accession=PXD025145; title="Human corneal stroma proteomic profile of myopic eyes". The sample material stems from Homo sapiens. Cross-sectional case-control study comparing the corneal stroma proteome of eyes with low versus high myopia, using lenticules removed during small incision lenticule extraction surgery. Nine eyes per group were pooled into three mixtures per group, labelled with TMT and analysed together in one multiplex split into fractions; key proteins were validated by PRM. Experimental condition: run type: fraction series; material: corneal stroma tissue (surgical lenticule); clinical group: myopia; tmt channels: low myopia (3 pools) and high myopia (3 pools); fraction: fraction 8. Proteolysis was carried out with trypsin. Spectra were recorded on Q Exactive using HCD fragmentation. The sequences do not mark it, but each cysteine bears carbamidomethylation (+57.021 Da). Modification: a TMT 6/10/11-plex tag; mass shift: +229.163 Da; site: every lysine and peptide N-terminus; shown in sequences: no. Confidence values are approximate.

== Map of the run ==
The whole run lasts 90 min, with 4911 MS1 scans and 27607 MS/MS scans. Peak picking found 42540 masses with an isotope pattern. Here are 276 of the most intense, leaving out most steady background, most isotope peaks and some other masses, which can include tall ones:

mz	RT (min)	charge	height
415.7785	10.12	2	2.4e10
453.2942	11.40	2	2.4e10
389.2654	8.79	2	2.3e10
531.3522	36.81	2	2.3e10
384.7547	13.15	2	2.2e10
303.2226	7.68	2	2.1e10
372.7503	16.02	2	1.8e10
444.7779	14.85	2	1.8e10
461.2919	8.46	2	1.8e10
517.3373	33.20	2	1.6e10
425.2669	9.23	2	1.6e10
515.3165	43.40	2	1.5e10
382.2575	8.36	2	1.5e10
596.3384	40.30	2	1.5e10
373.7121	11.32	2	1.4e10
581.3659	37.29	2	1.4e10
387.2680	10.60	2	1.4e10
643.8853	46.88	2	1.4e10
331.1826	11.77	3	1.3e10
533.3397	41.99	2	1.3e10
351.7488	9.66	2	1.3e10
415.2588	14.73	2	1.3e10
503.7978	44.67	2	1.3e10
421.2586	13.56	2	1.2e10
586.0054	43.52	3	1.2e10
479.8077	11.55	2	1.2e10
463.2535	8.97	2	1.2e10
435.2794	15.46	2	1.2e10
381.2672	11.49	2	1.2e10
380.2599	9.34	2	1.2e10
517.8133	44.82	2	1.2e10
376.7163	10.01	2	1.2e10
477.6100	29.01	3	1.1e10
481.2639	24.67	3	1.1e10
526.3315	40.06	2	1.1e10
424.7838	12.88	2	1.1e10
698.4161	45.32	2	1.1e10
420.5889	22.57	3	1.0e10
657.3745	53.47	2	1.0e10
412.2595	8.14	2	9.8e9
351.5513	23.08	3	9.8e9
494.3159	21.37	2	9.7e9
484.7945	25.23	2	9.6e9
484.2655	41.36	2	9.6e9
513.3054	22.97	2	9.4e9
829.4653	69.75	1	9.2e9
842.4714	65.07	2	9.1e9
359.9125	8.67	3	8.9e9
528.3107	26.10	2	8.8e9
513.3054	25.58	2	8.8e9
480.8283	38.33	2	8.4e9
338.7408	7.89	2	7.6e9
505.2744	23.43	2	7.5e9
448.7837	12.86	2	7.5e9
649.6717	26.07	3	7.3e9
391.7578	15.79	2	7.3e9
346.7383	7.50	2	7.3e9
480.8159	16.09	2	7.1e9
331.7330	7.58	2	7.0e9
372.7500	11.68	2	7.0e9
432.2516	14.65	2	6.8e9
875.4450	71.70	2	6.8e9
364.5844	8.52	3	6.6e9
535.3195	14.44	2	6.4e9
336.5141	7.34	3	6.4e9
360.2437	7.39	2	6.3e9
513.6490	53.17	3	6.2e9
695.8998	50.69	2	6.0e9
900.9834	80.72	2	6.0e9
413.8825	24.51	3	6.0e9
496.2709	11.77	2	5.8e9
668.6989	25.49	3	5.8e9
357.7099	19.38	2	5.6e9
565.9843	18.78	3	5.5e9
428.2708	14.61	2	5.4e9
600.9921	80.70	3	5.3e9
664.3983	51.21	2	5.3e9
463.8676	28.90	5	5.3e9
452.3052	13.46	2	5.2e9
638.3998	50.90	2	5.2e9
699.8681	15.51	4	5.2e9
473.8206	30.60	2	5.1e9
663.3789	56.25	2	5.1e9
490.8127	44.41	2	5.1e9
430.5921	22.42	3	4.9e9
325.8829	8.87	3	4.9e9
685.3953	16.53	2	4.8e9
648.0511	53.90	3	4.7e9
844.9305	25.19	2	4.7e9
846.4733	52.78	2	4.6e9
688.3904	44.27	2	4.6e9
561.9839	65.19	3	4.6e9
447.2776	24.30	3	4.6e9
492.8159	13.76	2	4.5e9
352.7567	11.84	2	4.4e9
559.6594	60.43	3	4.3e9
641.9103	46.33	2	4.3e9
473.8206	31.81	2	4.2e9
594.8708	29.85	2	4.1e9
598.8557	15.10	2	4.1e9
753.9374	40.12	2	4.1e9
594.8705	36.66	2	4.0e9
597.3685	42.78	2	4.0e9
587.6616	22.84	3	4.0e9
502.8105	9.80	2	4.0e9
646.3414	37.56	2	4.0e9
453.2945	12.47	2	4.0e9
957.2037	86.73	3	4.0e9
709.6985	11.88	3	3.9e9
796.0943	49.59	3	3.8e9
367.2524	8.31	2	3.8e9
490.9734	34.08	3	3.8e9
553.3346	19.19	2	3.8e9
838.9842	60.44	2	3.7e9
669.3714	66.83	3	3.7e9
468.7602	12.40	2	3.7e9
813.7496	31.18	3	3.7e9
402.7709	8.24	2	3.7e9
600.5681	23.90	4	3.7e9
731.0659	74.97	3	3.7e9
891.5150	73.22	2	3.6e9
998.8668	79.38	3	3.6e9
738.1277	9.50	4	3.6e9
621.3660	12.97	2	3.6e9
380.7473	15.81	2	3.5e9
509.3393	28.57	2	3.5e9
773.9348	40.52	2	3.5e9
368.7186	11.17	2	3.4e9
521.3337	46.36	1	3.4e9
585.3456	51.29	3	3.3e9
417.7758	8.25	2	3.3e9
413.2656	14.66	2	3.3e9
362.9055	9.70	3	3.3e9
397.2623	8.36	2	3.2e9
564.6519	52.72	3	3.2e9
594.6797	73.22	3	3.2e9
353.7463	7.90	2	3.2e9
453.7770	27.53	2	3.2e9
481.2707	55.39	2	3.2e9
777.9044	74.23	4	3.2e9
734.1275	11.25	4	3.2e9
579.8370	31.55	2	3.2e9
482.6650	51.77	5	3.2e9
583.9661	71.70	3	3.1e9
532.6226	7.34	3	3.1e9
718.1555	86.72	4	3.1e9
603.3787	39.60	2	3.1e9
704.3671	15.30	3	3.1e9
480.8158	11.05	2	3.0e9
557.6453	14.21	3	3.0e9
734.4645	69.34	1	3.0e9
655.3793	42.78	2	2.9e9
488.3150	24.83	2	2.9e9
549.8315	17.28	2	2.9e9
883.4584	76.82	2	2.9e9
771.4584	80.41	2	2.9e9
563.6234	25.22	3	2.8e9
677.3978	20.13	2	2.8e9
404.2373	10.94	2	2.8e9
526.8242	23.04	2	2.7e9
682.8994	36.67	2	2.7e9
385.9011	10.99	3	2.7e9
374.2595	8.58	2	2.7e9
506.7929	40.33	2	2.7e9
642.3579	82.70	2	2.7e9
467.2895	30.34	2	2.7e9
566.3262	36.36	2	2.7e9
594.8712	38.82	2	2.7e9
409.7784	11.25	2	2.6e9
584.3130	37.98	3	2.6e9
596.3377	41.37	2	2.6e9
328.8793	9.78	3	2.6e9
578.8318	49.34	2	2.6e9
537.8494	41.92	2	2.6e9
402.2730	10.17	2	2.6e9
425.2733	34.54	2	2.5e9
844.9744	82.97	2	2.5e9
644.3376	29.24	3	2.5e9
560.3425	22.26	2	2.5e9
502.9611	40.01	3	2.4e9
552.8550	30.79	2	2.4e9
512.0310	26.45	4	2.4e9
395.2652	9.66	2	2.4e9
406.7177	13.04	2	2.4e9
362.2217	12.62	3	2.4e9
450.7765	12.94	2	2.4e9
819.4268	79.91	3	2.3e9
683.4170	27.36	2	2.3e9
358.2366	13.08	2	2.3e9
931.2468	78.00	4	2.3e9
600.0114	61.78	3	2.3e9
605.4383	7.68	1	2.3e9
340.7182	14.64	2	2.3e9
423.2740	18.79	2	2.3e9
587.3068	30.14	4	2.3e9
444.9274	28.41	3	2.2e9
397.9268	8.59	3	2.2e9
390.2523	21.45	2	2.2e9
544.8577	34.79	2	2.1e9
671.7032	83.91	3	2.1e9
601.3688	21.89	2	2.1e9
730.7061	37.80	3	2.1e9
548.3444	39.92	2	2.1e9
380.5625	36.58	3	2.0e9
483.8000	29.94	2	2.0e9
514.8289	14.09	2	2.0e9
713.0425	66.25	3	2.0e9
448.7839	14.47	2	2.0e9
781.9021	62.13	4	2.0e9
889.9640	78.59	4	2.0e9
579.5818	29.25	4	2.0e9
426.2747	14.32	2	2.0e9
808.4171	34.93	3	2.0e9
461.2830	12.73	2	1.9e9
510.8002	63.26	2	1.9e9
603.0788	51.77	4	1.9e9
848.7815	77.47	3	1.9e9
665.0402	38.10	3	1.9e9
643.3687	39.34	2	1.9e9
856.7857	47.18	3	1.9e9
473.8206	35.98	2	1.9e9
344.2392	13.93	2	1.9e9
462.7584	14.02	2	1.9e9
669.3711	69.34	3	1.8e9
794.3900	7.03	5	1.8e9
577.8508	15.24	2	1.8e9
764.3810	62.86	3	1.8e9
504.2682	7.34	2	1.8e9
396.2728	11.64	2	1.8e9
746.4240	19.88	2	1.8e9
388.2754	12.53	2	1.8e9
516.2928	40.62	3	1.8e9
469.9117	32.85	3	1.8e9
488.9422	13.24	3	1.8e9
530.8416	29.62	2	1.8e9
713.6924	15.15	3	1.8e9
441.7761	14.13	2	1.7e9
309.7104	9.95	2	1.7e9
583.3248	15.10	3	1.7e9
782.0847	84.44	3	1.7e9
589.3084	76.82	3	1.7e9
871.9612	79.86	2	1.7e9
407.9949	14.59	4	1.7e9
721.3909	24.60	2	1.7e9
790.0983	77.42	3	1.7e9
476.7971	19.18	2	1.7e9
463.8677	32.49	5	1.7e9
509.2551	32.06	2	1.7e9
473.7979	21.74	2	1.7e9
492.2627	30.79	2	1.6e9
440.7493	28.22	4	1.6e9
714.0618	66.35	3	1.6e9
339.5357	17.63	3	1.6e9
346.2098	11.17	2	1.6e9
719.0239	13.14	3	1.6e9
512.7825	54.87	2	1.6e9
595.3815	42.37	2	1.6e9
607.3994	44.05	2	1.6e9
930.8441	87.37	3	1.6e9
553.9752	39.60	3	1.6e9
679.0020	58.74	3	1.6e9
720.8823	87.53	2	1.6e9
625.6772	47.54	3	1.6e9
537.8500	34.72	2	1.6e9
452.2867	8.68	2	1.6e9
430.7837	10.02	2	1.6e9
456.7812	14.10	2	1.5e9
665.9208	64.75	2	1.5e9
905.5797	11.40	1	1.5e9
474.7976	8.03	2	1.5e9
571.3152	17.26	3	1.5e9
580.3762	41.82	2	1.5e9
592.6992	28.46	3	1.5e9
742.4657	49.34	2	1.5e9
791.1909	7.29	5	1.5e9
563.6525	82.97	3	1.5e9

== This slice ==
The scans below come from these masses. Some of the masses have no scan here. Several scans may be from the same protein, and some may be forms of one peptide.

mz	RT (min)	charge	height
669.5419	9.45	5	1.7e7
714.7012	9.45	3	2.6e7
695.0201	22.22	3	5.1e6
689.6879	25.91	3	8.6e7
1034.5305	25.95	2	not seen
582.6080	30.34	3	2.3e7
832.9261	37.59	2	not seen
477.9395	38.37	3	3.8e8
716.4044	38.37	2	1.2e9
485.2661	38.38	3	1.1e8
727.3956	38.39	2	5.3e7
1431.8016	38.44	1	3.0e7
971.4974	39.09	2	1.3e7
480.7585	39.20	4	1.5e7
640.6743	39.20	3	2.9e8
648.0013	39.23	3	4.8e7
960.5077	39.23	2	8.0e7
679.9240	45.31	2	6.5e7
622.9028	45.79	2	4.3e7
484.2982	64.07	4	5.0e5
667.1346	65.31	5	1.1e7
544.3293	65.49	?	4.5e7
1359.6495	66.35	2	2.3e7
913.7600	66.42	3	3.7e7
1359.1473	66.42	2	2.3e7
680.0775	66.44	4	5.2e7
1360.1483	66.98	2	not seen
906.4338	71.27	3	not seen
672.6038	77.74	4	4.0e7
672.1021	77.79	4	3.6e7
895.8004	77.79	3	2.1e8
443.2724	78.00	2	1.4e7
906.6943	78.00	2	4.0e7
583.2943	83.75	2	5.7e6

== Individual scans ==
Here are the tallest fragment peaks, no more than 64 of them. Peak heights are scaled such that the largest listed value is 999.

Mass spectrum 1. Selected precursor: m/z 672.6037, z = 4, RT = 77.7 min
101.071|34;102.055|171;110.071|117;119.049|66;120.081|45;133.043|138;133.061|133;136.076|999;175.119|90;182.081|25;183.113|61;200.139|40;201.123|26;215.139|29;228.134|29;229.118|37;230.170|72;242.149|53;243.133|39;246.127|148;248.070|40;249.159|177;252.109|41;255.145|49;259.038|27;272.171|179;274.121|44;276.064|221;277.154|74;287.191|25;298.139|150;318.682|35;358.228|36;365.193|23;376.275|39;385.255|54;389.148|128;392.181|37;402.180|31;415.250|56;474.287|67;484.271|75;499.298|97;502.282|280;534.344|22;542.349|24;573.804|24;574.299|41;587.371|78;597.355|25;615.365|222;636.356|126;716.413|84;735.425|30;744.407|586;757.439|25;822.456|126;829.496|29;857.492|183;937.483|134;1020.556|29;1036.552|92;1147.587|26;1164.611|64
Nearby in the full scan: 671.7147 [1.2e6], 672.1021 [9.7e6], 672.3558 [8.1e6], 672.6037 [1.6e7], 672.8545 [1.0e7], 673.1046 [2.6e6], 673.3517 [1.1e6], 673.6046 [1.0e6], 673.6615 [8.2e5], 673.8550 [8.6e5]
Interpreted peaks: 175.119 -> y1, 272.171 -> y2, 385.255 -> y3, 499.298 -> y4, 636.356 -> y5, 318.682 -> y5++, 735.425 -> y6, 822.456 -> y7, 937.483 -> y8, 1036.552 -> y9, 1164.611 -> y10, 287.191 -> b1, 358.228 -> b2, 415.250 -> b3, 502.282 -> b4, 615.365 -> b5, 744.407 -> b6, 857.492 -> b7, 1020.556 -> b8, 255.145 -> y2-NH3, 1147.587 -> y10-NH3, 573.804 -> y10-H2O++, 574.299 -> y10-NH3++, 484.271 -> b4-H2O, 597.355 -> b5-H2O, 474.287 -> a4, 587.371 -> a5, 716.413 -> a6, 829.496 -> a7, 183.113 -> internal-SL-H2O, 200.139 -> internal-QV-CO, 201.123 -> internal-SL, 215.139 -> internal-LE-CO, 228.134 -> internal-QV, 229.118 -> internal-LD, 242.149 -> internal-IQ, 243.133 -> internal-LE, 246.127 -> internal-CI-CO, 248.070 -> internal-DC-CO, 249.159 -> internal-LY-CO, 252.109 -> internal-HN, 274.121 -> internal-CI, 276.064 -> internal-DC, 277.154 -> internal-LY, 365.193 -> internal-HNL, 389.148 -> internal-LDC, 392.181 -> internal-YLD, 402.180 -> internal-CIQ, 101.071 -> immonium Q, 102.055 -> immonium E, 110.071 -> immonium H, 133.043 -> immonium C(cam), 136.076 -> immonium Y, 230.170 -> cleaved tag
Candidate peptides:
1. GAGSLELYLDCIQVDSVHNLPR with an M+2 precursor - 99%

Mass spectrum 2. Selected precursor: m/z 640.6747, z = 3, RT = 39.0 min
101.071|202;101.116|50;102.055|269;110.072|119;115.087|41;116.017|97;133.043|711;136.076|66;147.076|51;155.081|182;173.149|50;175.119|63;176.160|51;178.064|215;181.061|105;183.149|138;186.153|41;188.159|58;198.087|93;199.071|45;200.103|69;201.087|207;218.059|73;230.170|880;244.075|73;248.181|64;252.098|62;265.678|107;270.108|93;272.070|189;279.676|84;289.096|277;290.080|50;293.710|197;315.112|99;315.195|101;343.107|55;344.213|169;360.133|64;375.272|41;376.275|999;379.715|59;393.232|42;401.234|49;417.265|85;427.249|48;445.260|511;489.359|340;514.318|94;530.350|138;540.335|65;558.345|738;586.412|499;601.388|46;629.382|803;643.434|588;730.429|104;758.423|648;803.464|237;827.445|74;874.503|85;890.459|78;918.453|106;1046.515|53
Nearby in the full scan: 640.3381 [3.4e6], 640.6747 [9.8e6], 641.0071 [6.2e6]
Interpreted peaks: 376.275 -> y1, 489.359 -> y2, 586.412 -> y3, 293.710 -> y3++, 643.434 -> y4, 803.464 -> y5, 874.503 -> y6, 344.213 -> b1, 445.260 -> b2, 558.345 -> b3, 629.382 -> b4, 758.423 -> b5, 918.453 -> b6, 1046.515 -> b7, 427.249 -> b2-H2O, 540.335 -> b3-H2O, 417.265 -> a2, 530.350 -> a3, 601.388 -> a4, 730.429 -> a5, 890.459 -> a6, 155.081 -> internal-GP, 200.103 -> internal-QA, 201.087 -> internal-AE, 218.059 -> internal-CG, 272.070 -> internal-EC-H2O, 289.096 -> internal-CQ, 290.080 -> internal-EC, 315.112 -> internal-CGP, 360.133 -> internal-CQA, 101.071 -> immonium Q, 102.055 -> immonium E, 133.043 -> immonium C(cam), 230.170 -> cleaved tag
Candidate peptides:
1. NTIAECQACGPLK - 99%

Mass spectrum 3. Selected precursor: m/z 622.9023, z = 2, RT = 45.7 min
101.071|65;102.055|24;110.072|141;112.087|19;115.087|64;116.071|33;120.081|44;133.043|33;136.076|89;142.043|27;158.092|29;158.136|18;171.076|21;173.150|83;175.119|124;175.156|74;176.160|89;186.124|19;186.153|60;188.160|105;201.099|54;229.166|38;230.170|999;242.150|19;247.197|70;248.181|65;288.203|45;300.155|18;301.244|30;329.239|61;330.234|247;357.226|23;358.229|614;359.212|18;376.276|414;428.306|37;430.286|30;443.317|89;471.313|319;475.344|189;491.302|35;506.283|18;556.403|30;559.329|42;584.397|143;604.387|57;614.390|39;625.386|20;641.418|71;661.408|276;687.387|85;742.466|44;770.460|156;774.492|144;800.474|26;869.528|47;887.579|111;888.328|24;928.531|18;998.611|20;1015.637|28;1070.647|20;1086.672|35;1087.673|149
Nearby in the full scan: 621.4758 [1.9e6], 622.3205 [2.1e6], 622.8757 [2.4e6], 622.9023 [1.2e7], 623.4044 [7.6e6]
Interpreted peaks: 376.276 -> y1, 475.344 -> y2, 604.387 -> y3, 661.408 -> y4, 774.492 -> y5, 887.579 -> y6, 358.229 -> b1, 471.313 -> b2, 584.397 -> b3, 641.418 -> b4, 770.460 -> b5, 869.528 -> b6, 330.234 -> a1, 443.317 -> a2, 556.403 -> a3, 742.466 -> a5, 614.390 -> prec-NH3++, 300.155 -> internal-LGE, 101.071 -> immonium Q, 102.055 -> immonium E, 230.170 -> cleaved tag
Candidate peptides:
1. QLLGEVK - 99%

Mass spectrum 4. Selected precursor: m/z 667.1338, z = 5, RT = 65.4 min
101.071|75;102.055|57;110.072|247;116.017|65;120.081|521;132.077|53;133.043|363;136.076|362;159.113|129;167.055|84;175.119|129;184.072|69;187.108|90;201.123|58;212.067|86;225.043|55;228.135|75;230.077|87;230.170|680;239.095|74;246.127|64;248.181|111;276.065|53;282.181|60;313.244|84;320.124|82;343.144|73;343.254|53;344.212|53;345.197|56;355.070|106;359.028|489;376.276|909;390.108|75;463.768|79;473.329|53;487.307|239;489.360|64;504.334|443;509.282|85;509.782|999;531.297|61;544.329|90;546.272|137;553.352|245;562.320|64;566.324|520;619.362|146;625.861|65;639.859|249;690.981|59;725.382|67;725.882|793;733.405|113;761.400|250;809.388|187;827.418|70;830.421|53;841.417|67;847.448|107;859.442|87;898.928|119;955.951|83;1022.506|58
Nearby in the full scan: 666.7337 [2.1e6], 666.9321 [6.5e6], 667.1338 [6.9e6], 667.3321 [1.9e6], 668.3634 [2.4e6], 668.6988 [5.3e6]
Interpreted peaks: 376.276 -> y1, 504.334 -> y2, 619.362 -> y3, 733.405 -> y4, 847.448 -> y5, 344.212 -> b1, 546.272 -> b3, 509.782 -> b5++, 566.324 -> b6++, 639.859 -> b7++, 725.882 -> b9++, 761.400 -> b10++, 841.417 -> b11++, 898.928 -> b12++, 955.951 -> b13++, 487.307 -> y2-NH3, 830.421 -> y5-NH3, 159.113 -> internal-SV-CO, 187.108 -> internal-SV, 201.123 -> internal-LS, 228.135 -> internal-LN, 230.077 -> internal-DN, 276.065 -> internal-CD, 320.124 -> internal-FGD, 390.108 -> internal-CDN, 101.071 -> immonium Q, 120.081 -> immonium F, 133.043 -> immonium C(cam), 230.170 -> cleaved tag
Candidate peptides:
1. NSDKDIFGDACDNCLSVLNNDQK with an M+2 precursor - 99%

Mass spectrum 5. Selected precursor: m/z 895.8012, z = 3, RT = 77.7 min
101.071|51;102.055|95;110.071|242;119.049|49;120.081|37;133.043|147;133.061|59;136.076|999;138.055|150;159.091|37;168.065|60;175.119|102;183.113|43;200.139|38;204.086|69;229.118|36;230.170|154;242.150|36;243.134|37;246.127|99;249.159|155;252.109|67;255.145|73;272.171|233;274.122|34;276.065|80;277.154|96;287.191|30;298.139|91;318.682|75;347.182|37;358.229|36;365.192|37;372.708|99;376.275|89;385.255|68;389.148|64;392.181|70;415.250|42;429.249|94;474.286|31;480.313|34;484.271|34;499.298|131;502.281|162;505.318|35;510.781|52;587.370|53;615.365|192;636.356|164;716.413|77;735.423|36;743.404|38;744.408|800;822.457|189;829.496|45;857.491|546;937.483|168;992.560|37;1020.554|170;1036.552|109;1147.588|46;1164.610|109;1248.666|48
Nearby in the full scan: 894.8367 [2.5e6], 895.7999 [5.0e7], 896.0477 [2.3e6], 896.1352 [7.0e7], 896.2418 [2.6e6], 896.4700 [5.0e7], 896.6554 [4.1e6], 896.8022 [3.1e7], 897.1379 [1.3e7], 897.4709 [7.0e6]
Interpreted peaks: 175.119 -> y1, 272.171 -> y2, 385.255 -> y3, 499.298 -> y4, 636.356 -> y5, 318.682 -> y5++, 735.423 -> y6, 822.457 -> y7, 937.483 -> y8, 1036.552 -> y9, 1164.610 -> y10, 287.191 -> b1, 358.229 -> b2, 415.250 -> b3, 502.281 -> b4, 615.365 -> b5, 744.408 -> b6, 857.491 -> b7, 1020.554 -> b8, 1248.666 -> b10, 255.145 -> y2-NH3, 1147.588 -> y10-NH3, 484.271 -> b4-H2O, 474.286 -> a4, 587.370 -> a5, 716.413 -> a6, 829.496 -> a7, 992.560 -> a8, 229.118 -> internal-LD, 242.150 -> internal-IQ, 243.134 -> internal-LE, 246.127 -> internal-CI-CO, 249.159 -> internal-LY-CO, 252.109 -> internal-HN, 274.122 -> internal-CI, 276.065 -> internal-DC, 277.154 -> internal-LY, 365.192 -> internal-HNL, 389.148 -> internal-LDC, 392.181 -> internal-YLD, 101.071 -> immonium Q, 102.055 -> immonium E, 110.071 -> immonium H, 133.043 -> immonium C(cam), 136.076 -> immonium Y, 230.170 -> cleaved tag
Candidate peptides:
1. GAGSLELYLDCIQVDSVHNLPR - 99%

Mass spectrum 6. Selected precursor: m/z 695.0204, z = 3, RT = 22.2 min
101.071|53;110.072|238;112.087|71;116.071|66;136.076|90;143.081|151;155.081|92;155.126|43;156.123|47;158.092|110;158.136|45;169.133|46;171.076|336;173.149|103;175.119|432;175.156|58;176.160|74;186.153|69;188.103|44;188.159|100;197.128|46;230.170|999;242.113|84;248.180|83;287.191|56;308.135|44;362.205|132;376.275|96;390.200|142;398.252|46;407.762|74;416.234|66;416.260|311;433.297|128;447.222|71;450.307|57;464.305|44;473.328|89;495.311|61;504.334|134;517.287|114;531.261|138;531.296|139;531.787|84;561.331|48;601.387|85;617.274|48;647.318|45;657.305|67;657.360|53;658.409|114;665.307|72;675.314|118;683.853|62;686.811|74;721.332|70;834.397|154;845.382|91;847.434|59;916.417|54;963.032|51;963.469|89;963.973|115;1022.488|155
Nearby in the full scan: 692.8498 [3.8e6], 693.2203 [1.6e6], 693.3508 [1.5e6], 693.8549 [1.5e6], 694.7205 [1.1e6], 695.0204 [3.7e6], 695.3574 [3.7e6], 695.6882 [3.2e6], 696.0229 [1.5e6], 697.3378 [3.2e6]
Interpreted peaks: 175.119 -> y1, 416.260 -> y3, 1022.488 -> y9, 847.434 -> y13++, 390.200 -> b1, 447.222 -> b2, 834.397 -> b11++, 158.092 -> y1-NH3, 398.252 -> y3-H2O, 362.205 -> a1, 101.071 -> immonium Q, 112.087 -> immonium R-NH3, 136.076 -> immonium Y, 230.170 -> cleaved tag
Candidate peptides:
1. CGPCKP[Oxidation]GYTGDQIR - 35%

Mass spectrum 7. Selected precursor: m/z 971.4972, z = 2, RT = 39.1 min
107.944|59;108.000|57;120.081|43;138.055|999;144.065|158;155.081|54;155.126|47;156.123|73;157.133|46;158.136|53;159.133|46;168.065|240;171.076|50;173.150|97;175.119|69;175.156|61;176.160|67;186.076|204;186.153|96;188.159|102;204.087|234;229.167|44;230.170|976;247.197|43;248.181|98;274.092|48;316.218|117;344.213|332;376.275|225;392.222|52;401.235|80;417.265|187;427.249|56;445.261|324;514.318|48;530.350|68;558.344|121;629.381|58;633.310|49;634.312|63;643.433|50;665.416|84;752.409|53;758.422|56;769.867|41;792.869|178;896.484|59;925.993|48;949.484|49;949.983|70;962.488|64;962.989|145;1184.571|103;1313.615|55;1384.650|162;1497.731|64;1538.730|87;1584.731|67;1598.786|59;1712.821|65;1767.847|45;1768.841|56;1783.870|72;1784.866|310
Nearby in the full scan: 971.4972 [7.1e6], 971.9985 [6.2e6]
Interpreted peaks: no ion series assigned
Candidate peptides: unassigned

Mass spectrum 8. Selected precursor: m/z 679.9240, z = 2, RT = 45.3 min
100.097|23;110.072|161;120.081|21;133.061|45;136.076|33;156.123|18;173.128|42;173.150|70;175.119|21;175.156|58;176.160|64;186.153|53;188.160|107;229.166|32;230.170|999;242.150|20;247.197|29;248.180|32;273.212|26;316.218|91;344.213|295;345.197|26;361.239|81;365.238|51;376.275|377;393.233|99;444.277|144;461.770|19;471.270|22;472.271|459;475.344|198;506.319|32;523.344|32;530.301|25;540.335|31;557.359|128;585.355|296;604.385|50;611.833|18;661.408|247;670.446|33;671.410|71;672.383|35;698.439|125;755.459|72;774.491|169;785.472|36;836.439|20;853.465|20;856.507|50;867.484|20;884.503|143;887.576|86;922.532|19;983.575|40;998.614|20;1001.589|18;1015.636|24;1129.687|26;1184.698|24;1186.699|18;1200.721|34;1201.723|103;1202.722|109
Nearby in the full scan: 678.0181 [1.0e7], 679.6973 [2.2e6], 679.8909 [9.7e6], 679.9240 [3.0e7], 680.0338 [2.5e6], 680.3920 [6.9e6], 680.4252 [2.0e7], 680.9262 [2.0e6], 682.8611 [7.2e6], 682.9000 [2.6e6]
Compared with scan 3, this peptide measures about 114.04 Da heavier. The peaks in common include that scan's y1, y2, y3, y4, y5 and y6. Moved by the same mass: that scan's b1 to 472.271 (b2 here), b2 to 585.355 (b3 here), b3 to 698.439 (b4 here), b4 to 755.459 (b5 here), b5 to 884.503 (b6 here).
Interpreted peaks: 376.275 -> y1, 475.344 -> y2, 604.385 -> y3, 661.408 -> y4, 774.491 -> y5, 887.576 -> y6, 1015.636 -> y7, 344.213 -> b1, 472.271 -> b2, 585.355 -> b3, 698.439 -> b4, 755.459 -> b5, 884.503 -> b6, 983.575 -> b7, 998.614 -> y7-NH3, 867.484 -> b6-NH3, 316.218 -> a1, 444.277 -> a2, 557.359 -> a3, 670.446 -> a4, 856.507 -> a6, 671.410 -> prec-NH3++, 242.150 -> internal-QL, 230.170 -> cleaved tag
Candidate peptides:
1. NQLLGEVK - 99%

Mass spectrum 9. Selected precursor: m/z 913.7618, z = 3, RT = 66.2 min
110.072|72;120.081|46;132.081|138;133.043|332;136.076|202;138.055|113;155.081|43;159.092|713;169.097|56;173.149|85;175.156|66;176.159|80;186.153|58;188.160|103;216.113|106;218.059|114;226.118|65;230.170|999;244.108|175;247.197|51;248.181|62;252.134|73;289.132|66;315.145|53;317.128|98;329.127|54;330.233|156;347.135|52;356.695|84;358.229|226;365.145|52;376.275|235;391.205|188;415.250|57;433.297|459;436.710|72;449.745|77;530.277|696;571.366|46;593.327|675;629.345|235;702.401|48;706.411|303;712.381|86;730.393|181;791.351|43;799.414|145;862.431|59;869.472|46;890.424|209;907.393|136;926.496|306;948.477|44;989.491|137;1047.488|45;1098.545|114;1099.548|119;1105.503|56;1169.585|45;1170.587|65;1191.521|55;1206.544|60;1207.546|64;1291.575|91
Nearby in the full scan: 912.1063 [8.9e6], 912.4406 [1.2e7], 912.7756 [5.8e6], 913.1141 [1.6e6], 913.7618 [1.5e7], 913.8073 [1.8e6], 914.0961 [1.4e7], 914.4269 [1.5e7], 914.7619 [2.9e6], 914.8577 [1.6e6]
Interpreted peaks: no ion series assigned
Candidate peptides: not identified

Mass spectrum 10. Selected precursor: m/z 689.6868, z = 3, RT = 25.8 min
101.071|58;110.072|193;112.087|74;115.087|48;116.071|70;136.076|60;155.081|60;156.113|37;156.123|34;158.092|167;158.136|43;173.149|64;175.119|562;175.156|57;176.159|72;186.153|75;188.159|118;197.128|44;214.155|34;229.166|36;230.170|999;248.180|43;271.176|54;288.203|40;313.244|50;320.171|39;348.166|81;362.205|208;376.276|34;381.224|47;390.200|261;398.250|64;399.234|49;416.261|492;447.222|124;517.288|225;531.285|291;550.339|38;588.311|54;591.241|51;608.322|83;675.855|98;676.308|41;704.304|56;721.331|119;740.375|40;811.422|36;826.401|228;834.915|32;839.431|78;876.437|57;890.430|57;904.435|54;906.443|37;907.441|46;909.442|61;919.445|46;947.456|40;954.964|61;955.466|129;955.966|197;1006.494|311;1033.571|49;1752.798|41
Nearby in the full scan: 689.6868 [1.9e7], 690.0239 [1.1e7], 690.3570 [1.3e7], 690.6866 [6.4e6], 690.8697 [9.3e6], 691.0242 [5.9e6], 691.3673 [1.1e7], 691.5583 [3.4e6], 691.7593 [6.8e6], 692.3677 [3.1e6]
Interpreted peaks: 175.119 -> y1, 288.203 -> y2, 416.261 -> y3, 531.285 -> y4, 588.311 -> y5, 909.442 -> y8, 1006.494 -> y9, 839.431 -> y13++, 390.200 -> b1, 447.222 -> b2, 704.304 -> b4, 608.322 -> b7++, 740.375 -> b9++, 826.401 -> b11++, 890.430 -> b12++, 158.092 -> y1-NH3, 271.176 -> y2-NH3, 398.250 -> y3-H2O, 399.234 -> y3-NH3, 362.205 -> a1, 676.308 -> a4, 155.081 -> internal-GP, 591.241 -> internal-PGYTGD, 101.071 -> immonium Q, 112.087 -> immonium R-NH3, 136.076 -> immonium Y, 230.170 -> cleaved tag
Candidate peptides:
1. CGPCKPGYTGDQIR - 99%

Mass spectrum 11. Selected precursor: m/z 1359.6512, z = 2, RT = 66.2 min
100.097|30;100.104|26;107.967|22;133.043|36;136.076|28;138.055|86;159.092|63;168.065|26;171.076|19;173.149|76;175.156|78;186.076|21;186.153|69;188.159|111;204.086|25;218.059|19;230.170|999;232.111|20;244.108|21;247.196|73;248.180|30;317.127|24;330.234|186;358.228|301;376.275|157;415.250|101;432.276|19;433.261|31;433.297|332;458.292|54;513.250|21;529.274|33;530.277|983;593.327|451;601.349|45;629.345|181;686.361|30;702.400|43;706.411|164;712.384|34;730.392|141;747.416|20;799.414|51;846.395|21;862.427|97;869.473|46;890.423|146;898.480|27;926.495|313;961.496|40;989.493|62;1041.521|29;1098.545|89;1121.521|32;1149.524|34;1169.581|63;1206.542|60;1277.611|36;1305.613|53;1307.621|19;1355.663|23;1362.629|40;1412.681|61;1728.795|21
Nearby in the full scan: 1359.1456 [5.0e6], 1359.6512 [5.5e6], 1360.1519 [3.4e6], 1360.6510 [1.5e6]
Interpreted peaks: 376.275 -> y1, 433.297 -> y2, 593.327 -> y3, 706.411 -> y4, 869.473 -> y5, 926.495 -> y6, 1041.521 -> y7, 1098.545 -> y8, 1169.581 -> y9, 1355.663 -> y10, 1412.681 -> y11, 1728.795 -> y14, 358.228 -> b1, 415.250 -> b2, 530.277 -> b3, 629.345 -> b4, 730.392 -> b5, 890.423 -> b6, 989.493 -> b7, 1149.524 -> b8, 1206.542 -> b9, 1305.613 -> b10, 1362.629 -> b11, 513.250 -> b3-NH3, 712.384 -> b5-H2O, 330.234 -> a1, 601.349 -> a4, 702.400 -> a5, 862.427 -> a6, 961.496 -> a7, 1121.521 -> a8, 1277.611 -> a10, 218.059 -> internal-CG, 244.108 -> internal-GW, 317.127 -> internal-VCG, 133.043 -> immonium C(cam), 136.076 -> immonium Y, 159.092 -> immonium W, 230.170 -> cleaved tag
Candidate peptides:
1. QGDVTCVCGVGWAGDGYICGK with an M+1 precursor - 99%

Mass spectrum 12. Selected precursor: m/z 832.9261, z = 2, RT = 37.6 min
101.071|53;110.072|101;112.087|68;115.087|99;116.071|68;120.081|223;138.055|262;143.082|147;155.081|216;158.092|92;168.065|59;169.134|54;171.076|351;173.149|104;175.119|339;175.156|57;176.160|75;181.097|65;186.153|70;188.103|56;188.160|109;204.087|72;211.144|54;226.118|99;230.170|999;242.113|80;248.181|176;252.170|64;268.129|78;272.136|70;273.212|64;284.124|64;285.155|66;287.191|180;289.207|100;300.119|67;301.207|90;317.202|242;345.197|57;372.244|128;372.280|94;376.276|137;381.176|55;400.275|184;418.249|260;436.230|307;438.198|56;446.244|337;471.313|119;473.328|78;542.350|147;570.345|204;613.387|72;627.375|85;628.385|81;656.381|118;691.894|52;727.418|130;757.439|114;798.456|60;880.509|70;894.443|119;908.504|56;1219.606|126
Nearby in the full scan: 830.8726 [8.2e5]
Interpreted peaks: 175.119 -> y1, 436.230 -> y3, 1219.606 -> y12, 317.202 -> b1, 446.244 -> b2, 656.381 -> b4, 727.418 -> b5, 798.456 -> b6, 158.092 -> y1-NH3, 272.136 -> y2-NH3, 289.207 -> a1, 418.249 -> a2, 628.385 -> a4, 112.087 -> immonium R-NH3, 120.081 -> immonium F, 230.170 -> cleaved tag
Candidate peptides:
1. SEPLAATGTGDFNR - 99%

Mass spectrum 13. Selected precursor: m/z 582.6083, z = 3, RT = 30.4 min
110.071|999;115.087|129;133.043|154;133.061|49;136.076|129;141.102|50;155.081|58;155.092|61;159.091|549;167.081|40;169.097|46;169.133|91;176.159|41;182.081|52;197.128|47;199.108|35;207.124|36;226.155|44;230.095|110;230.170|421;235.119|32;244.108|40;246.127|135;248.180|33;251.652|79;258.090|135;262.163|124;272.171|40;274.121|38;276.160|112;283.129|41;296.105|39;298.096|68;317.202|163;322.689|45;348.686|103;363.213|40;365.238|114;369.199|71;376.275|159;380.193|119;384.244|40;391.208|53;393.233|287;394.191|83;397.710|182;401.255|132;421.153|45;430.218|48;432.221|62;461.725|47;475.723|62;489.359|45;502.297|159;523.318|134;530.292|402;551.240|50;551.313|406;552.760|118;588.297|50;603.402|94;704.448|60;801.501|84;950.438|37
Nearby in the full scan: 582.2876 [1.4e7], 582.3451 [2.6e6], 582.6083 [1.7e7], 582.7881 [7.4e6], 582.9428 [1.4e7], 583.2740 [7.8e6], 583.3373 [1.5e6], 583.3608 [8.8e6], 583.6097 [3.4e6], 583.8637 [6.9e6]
Interpreted peaks: 133.061 -> y1, 393.233 -> b1, 530.292 -> b2, 394.191 -> b4++, 950.438 -> b5, 475.723 -> b5++, 552.760 -> b7++, 365.238 -> a1, 502.297 -> a2, 391.208 -> internal-PGVH, 421.153 -> internal-PCY, 551.240 -> internal-PGVHC, 110.071 -> immonium H, 133.043 -> immonium C(cam), 136.076 -> immonium Y, 230.170 -> cleaved tag
Candidate peptides:
1. YHPCYPGVHCIN - 95%

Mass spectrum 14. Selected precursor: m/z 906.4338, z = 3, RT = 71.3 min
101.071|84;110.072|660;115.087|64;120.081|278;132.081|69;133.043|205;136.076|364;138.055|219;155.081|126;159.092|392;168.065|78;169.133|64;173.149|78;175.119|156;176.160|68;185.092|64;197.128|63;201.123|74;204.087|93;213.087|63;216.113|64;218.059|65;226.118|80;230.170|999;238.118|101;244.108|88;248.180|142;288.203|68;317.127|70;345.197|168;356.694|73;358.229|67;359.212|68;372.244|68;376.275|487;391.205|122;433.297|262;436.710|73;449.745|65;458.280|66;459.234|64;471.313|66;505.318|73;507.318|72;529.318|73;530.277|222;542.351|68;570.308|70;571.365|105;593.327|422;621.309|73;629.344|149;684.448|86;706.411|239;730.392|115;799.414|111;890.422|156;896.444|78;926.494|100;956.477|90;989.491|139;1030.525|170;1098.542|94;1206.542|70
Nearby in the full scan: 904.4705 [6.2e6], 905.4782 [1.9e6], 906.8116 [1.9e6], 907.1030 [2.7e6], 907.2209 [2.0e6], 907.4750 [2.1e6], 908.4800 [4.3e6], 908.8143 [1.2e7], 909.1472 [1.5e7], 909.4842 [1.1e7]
Interpreted peaks: 376.275 -> y1, 433.297 -> y2, 593.327 -> y3, 706.411 -> y4, 926.494 -> y6, 1098.542 -> y8, 358.229 -> b1, 530.277 -> b3, 629.344 -> b4, 730.392 -> b5, 890.422 -> b6, 989.491 -> b7, 1206.542 -> b9, 345.197 -> y4-NH3++, 317.127 -> internal-VCG, 101.071 -> immonium Q, 133.043 -> immonium C(cam), 136.076 -> immonium Y, 159.092 -> immonium W, 230.170 -> cleaved tag
Candidate peptides:
1. QGDVTCVCGVGWAGDGYICGK - 99%

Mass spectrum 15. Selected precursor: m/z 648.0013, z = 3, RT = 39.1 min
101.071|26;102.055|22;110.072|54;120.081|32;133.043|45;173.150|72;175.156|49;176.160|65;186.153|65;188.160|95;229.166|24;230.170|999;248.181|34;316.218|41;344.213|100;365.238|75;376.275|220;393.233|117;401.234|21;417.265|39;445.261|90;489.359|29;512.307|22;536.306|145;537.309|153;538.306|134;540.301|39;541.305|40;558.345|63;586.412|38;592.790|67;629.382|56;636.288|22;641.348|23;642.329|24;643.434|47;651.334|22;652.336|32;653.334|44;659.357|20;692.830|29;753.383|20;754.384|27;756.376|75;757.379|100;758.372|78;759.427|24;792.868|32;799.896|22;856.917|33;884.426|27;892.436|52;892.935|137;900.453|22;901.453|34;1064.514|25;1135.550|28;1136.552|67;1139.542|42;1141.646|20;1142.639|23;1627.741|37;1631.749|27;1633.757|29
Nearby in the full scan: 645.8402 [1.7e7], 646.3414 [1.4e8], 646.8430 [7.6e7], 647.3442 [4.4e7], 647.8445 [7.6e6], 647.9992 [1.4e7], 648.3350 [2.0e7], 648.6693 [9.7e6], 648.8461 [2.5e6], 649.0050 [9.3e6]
Against scan 2, this peptide measures about 21.98 Da heavier. Shared peaks include scan 2's b1, b2, b3, b4, y1, y2, y3 and y4.
Interpreted peaks: 376.275 -> y1, 489.359 -> y2, 586.412 -> y3, 643.434 -> y4, 692.830 -> y10++, 799.896 -> y12++, 344.213 -> b1, 445.261 -> b2, 558.345 -> b3, 629.382 -> b4, 1139.542 -> b8, 316.218 -> a1, 417.265 -> a2, 642.329 -> prec-NH3+++, 101.071 -> immonium Q, 133.043 -> immonium C(cam), 230.170 -> cleaved tag
Candidate peptides:
1. NTIAECQACGPLK with a sodium ion in place of a proton (+21.982 Da) (unlocalised) - 90%

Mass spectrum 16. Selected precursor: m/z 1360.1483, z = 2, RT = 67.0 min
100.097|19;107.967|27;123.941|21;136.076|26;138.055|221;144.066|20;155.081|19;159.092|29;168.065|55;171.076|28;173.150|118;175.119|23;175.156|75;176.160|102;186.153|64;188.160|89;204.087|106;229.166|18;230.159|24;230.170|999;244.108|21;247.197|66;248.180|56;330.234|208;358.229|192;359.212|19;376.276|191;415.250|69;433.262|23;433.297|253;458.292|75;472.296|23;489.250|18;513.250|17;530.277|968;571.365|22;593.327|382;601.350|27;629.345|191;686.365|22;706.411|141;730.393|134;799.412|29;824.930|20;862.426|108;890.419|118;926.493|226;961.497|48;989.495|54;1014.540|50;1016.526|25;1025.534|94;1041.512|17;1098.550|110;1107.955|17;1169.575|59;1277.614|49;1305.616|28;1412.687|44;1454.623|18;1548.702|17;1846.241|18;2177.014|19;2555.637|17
Interpreted peaks: 376.276 -> y1, 433.297 -> y2, 593.327 -> y3, 706.411 -> y4, 926.493 -> y6, 1041.512 -> y7, 1098.550 -> y8, 1169.575 -> y9, 1412.687 -> y11, 358.229 -> b1, 415.250 -> b2, 530.277 -> b3, 629.345 -> b4, 730.393 -> b5, 890.419 -> b6, 989.495 -> b7, 1305.616 -> b10, 1548.702 -> b12, 513.250 -> b3-NH3, 330.234 -> a1, 601.350 -> a4, 862.426 -> a6, 961.497 -> a7, 1277.614 -> a10, 244.108 -> internal-GW, 136.076 -> immonium Y, 159.092 -> immonium W, 230.170 -> cleaved tag
Candidate peptides:
1. QGDVTCVCGVGWAGDGYICGK with an M+2 precursor - 99%

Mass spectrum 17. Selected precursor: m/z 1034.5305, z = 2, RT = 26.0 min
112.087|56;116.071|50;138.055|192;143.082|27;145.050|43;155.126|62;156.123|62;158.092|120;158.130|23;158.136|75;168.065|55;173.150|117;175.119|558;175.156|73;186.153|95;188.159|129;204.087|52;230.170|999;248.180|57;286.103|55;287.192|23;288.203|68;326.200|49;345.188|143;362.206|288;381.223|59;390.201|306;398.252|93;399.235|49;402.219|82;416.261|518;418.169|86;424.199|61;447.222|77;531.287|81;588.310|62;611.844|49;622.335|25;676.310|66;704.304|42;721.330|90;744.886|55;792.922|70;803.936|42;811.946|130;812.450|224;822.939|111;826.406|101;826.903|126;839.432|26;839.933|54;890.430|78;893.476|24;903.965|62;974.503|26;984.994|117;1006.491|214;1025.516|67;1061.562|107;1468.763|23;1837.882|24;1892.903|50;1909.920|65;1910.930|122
Interpreted peaks: 175.119 -> y1, 288.203 -> y2, 416.261 -> y3, 531.287 -> y4, 588.310 -> y5, 1006.491 -> y9, 839.432 -> y13++, 390.201 -> b1, 447.222 -> b2, 704.304 -> b4, 1061.562 -> b5, 826.406 -> b11++, 890.430 -> b12++, 158.092 -> y1-NH3, 398.252 -> y3-H2O, 399.235 -> y3-NH3, 362.206 -> a1, 676.310 -> a4, 1025.516 -> prec-NH3++, 112.087 -> immonium R-NH3, 230.170 -> cleaved tag, 826.903 -> b11++ M+1, 839.933 -> y13++ M+1
Candidate peptides:
1. CGPCKPGYTGDQIR with an M+1 precursor - 99%

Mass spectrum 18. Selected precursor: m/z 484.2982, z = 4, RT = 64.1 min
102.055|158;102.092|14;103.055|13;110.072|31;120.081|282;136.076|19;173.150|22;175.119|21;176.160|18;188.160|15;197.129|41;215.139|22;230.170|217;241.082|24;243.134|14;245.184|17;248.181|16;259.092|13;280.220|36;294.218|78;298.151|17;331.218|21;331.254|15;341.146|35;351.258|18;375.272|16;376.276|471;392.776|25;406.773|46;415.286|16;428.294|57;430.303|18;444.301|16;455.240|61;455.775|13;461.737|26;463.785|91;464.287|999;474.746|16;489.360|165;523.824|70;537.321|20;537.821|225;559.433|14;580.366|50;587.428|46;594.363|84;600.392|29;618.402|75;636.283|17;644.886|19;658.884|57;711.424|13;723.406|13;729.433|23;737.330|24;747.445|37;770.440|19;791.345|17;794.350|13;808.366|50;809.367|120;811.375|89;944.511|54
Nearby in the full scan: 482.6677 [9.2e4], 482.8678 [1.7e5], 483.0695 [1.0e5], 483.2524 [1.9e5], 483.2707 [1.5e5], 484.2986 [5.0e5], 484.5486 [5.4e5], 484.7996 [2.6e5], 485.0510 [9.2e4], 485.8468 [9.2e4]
Interpreted peaks: 376.276 -> y1, 489.360 -> y2, 245.184 -> y2++, 618.402 -> y3, 747.445 -> y4, 587.428 -> b1, 294.218 -> b1++, 406.773 -> b3++, 464.287 -> b4++, 537.821 -> b5++, 594.363 -> b6++, 658.884 -> b7++, 723.406 -> b8++, 600.392 -> y3-H2O, 729.433 -> y4-H2O, 455.775 -> b4-NH3++, 559.433 -> a1, 215.139 -> internal-LE-CO, 241.082 -> internal-EE-H2O, 243.134 -> internal-LE, 259.092 -> internal-EE, 341.146 -> internal-PQD, 102.055 -> immonium E, 120.081 -> immonium F, 230.170 -> cleaved tag
Candidate peptides:
1. KPQDFLEELK - 90%

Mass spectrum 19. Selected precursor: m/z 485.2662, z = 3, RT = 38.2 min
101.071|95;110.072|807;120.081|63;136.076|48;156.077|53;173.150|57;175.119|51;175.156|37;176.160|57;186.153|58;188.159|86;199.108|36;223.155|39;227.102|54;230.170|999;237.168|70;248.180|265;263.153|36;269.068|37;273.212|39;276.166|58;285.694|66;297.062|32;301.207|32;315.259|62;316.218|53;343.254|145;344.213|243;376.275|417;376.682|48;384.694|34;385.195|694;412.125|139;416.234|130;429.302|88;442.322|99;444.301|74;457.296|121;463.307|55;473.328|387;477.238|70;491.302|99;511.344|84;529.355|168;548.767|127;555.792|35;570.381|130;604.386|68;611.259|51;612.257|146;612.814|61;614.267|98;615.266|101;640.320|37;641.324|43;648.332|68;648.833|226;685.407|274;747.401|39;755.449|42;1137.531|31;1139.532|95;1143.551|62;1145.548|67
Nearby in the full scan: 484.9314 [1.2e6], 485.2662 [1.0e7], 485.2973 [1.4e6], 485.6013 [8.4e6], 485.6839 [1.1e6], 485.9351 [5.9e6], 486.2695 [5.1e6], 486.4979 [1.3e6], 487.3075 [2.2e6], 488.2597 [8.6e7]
Interpreted peaks: 376.275 -> y1, 473.328 -> y2, 237.168 -> y2++, 747.401 -> y4, 555.792 -> y7++, 344.213 -> b1, 457.296 -> b2, 570.381 -> b3, 316.218 -> a1, 429.302 -> a2, 230.170 -> cleaved tag
Candidate peptides:
1. NILDNCPK with a sodium ion in place of a proton (+21.982 Da) (unlocalised) - 90%

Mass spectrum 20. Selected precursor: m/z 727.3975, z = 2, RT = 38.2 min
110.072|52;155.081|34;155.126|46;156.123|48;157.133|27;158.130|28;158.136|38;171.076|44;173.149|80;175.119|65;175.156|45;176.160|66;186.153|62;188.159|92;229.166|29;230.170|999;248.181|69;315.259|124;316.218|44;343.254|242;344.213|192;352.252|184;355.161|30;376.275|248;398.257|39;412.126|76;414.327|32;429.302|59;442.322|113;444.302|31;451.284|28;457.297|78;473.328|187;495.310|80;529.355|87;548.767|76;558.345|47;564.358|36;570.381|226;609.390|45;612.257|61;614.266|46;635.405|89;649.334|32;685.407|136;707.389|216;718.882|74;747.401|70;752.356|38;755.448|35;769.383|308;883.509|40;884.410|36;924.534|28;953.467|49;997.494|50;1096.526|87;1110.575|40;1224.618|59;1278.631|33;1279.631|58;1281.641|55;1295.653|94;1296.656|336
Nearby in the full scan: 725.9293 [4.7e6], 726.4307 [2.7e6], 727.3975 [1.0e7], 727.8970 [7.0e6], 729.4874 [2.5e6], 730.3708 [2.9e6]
Same neutral mass as scan 19, in a different charge state and at about the same time. Recurring here: scan 19's b1, b2, b3, y1, y2 and y4.
Interpreted peaks: 376.275 -> y1, 473.328 -> y2, 747.401 -> y4, 884.410 -> y5, 997.494 -> y6, 1110.575 -> y7, 344.213 -> b1, 457.297 -> b2, 570.381 -> b3, 707.389 -> b4, 316.218 -> a1, 429.302 -> a2, 718.882 -> prec-NH3++, 230.170 -> cleaved tag
Candidate peptides:
1. NILDNCPK, carrying a sodium ion in place of a proton (+21.982 Da) at an undetermined site - 90%

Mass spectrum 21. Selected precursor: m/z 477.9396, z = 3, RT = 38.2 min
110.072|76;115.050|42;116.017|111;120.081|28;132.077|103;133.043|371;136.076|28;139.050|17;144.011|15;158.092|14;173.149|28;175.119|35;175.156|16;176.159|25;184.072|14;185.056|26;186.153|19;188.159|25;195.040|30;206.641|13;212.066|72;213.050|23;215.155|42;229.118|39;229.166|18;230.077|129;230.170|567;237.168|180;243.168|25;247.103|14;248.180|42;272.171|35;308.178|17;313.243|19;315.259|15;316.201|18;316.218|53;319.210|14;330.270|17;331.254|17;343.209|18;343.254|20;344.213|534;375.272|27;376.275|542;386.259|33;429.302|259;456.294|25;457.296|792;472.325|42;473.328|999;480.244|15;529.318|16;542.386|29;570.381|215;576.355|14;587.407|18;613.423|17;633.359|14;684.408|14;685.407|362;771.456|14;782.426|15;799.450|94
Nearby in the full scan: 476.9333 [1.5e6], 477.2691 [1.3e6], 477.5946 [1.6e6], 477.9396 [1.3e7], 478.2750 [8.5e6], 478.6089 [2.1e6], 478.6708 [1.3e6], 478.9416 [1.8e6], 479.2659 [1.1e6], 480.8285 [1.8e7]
Against scan 19, this peptide measures about 21.98 Da lighter. Recurring here: scan 19's b1, b2, b3, y1, y2 and y2++.
Interpreted peaks: 376.275 -> y1, 473.328 -> y2, 237.168 -> y2++, 633.359 -> y3, 344.213 -> b1, 457.296 -> b2, 570.381 -> b3, 685.407 -> b4, 799.450 -> b5, 782.426 -> b5-NH3, 316.218 -> a1, 429.302 -> a2, 542.386 -> a3, 771.456 -> a5, 229.118 -> internal-LD, 230.077 -> internal-DN, 133.043 -> immonium C(cam), 230.170 -> cleaved tag
Candidate peptides:
1. NILDNCPK - 99%

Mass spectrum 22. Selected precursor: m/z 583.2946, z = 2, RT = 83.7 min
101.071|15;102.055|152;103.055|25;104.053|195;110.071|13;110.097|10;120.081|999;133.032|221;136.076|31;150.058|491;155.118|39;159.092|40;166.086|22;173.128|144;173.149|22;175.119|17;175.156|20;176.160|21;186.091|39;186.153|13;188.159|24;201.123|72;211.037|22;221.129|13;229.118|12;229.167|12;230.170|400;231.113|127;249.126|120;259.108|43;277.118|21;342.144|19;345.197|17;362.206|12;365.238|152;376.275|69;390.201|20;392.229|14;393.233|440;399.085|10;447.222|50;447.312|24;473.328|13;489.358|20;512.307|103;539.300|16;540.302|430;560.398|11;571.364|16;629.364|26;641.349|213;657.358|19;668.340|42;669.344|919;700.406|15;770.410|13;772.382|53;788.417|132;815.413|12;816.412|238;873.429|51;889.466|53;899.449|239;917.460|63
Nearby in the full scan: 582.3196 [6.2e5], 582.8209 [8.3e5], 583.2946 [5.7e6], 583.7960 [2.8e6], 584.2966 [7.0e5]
Interpreted peaks: 150.058 -> y1, 249.126 -> y2, 393.233 -> b1, 540.302 -> b2, 669.344 -> b3, 816.412 -> b4, 917.460 -> b5, 899.449 -> b5-H2O, 365.238 -> a1, 512.307 -> a2, 641.349 -> a3, 788.417 -> a4, 889.466 -> a5, 173.128 -> internal-TV-CO, 201.123 -> internal-TV, 259.108 -> internal-FE-H2O, 277.118 -> internal-FE, 102.055 -> immonium E, 104.053 -> immonium M, 120.081 -> immonium F, 136.076 -> immonium Y, 230.170 -> cleaved tag
Candidate peptides:
1. YFEFTVM - 98%

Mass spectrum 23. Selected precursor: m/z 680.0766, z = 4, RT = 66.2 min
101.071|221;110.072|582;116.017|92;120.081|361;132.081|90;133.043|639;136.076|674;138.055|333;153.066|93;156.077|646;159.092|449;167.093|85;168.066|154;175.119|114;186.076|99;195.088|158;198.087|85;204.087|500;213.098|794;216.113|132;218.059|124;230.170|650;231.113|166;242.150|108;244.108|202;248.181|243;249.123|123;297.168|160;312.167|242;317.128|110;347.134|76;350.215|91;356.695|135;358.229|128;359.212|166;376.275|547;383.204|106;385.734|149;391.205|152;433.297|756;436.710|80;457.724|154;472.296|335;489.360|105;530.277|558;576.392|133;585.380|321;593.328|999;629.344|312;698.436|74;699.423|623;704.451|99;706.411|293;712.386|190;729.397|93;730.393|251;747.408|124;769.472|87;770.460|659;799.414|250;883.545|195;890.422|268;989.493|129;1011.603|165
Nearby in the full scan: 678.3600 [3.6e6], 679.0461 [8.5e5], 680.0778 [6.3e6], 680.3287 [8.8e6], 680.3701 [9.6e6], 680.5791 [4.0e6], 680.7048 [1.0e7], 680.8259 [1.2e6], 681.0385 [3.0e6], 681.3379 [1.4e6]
Same neutral mass as scan 14, in a different charge state, but 5 min earlier. Shared peaks include that scan's b4, b5, b6, b7, y1, y2, y3 and y4.
Interpreted peaks: 376.275 -> y1, 433.297 -> y2, 593.328 -> y3, 297.168 -> y3++, 706.411 -> y4, 358.229 -> b1, 530.277 -> b3, 629.344 -> b4, 730.393 -> b5, 890.422 -> b6, 989.493 -> b7, 712.386 -> b5-H2O, 317.128 -> internal-VCG, 101.071 -> immonium Q, 133.043 -> immonium C(cam), 136.076 -> immonium Y, 159.092 -> immonium W, 230.170 -> cleaved tag
Candidate peptides:
1. QGDVTCVCGVGWAGDGYICGK - 99%

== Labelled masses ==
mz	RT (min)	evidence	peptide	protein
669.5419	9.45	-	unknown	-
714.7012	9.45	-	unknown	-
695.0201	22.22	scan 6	CGPCKP[Oxidation]GYTGDQIR (only a guess)	THBS4, if the peptide is right
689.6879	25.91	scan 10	CGPCKPGYTGDQIR	THBS4
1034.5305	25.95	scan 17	CGPCKPGYTGDQIR with an M+1 precursor	THBS4
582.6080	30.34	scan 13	YHPCYPGVHCIN	THBS4
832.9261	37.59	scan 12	SEPLAATGTGDFNR	THBS4
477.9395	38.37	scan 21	NILDNCPK	THBS4
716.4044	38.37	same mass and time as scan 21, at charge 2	NILDNCPK	THBS4
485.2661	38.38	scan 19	NILDNCPK and a sodium ion in place of a proton (+21.982 Da), position not fixed by the fragments	THBS4
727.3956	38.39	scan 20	NILDNCPK plus a sodium ion in place of a proton (+21.982 Da), site not determined	THBS4
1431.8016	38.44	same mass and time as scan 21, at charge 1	NILDNCPK	THBS4
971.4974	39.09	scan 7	unknown	-
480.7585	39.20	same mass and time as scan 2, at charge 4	NTIAECQACGPLK	THBS4
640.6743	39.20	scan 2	NTIAECQACGPLK	THBS4
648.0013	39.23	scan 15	NTIAECQACGPLK plus a sodium ion in place of a proton (+21.982 Da), site not determined	THBS4
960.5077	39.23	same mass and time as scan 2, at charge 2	NTIAECQACGPLK	THBS4
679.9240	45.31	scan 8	NQLLGEVK	THBS4
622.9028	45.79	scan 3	QLLGEVK	THBS4
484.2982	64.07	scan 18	KPQDFLEELK	THBS4
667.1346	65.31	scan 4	NSDKDIFGDACDNCLSVLNNDQK with an M+2 precursor	THBS4
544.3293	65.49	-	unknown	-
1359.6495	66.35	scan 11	QGDVTCVCGVGWAGDGYICGK with an M+1 precursor	THBS4
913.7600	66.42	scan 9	unknown	-
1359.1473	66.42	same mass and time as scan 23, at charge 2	QGDVTCVCGVGWAGDGYICGK	THBS4
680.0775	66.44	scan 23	QGDVTCVCGVGWAGDGYICGK	THBS4
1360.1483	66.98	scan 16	QGDVTCVCGVGWAGDGYICGK with an M+2 precursor	THBS4
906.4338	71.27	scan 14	QGDVTCVCGVGWAGDGYICGK	THBS4
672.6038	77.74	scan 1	GAGSLELYLDCIQVDSVHNLPR with an M+2 precursor	THBS4
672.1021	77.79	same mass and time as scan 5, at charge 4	GAGSLELYLDCIQVDSVHNLPR	THBS4
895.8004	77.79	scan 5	GAGSLELYLDCIQVDSVHNLPR	THBS4
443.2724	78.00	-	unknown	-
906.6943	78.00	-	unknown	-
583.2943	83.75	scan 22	YFEFTVM	THBS4

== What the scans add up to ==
- Scans 1, 2, 3, 4, 5, 8, 10, 11, 12, 13, 14, 15, 16, 17, 18, 19, 20, 21, 22 and 23: 12 peptides of Thrombospondin-4 (THBS4, P35443). These scans cover residues 86-92, 137-158, 178-187, 208-221, 231-238, 253-265, 332-343, 403-416, 443-463, 533-555 and 577-584 of its 961 residues. Scan 6 may belong here too.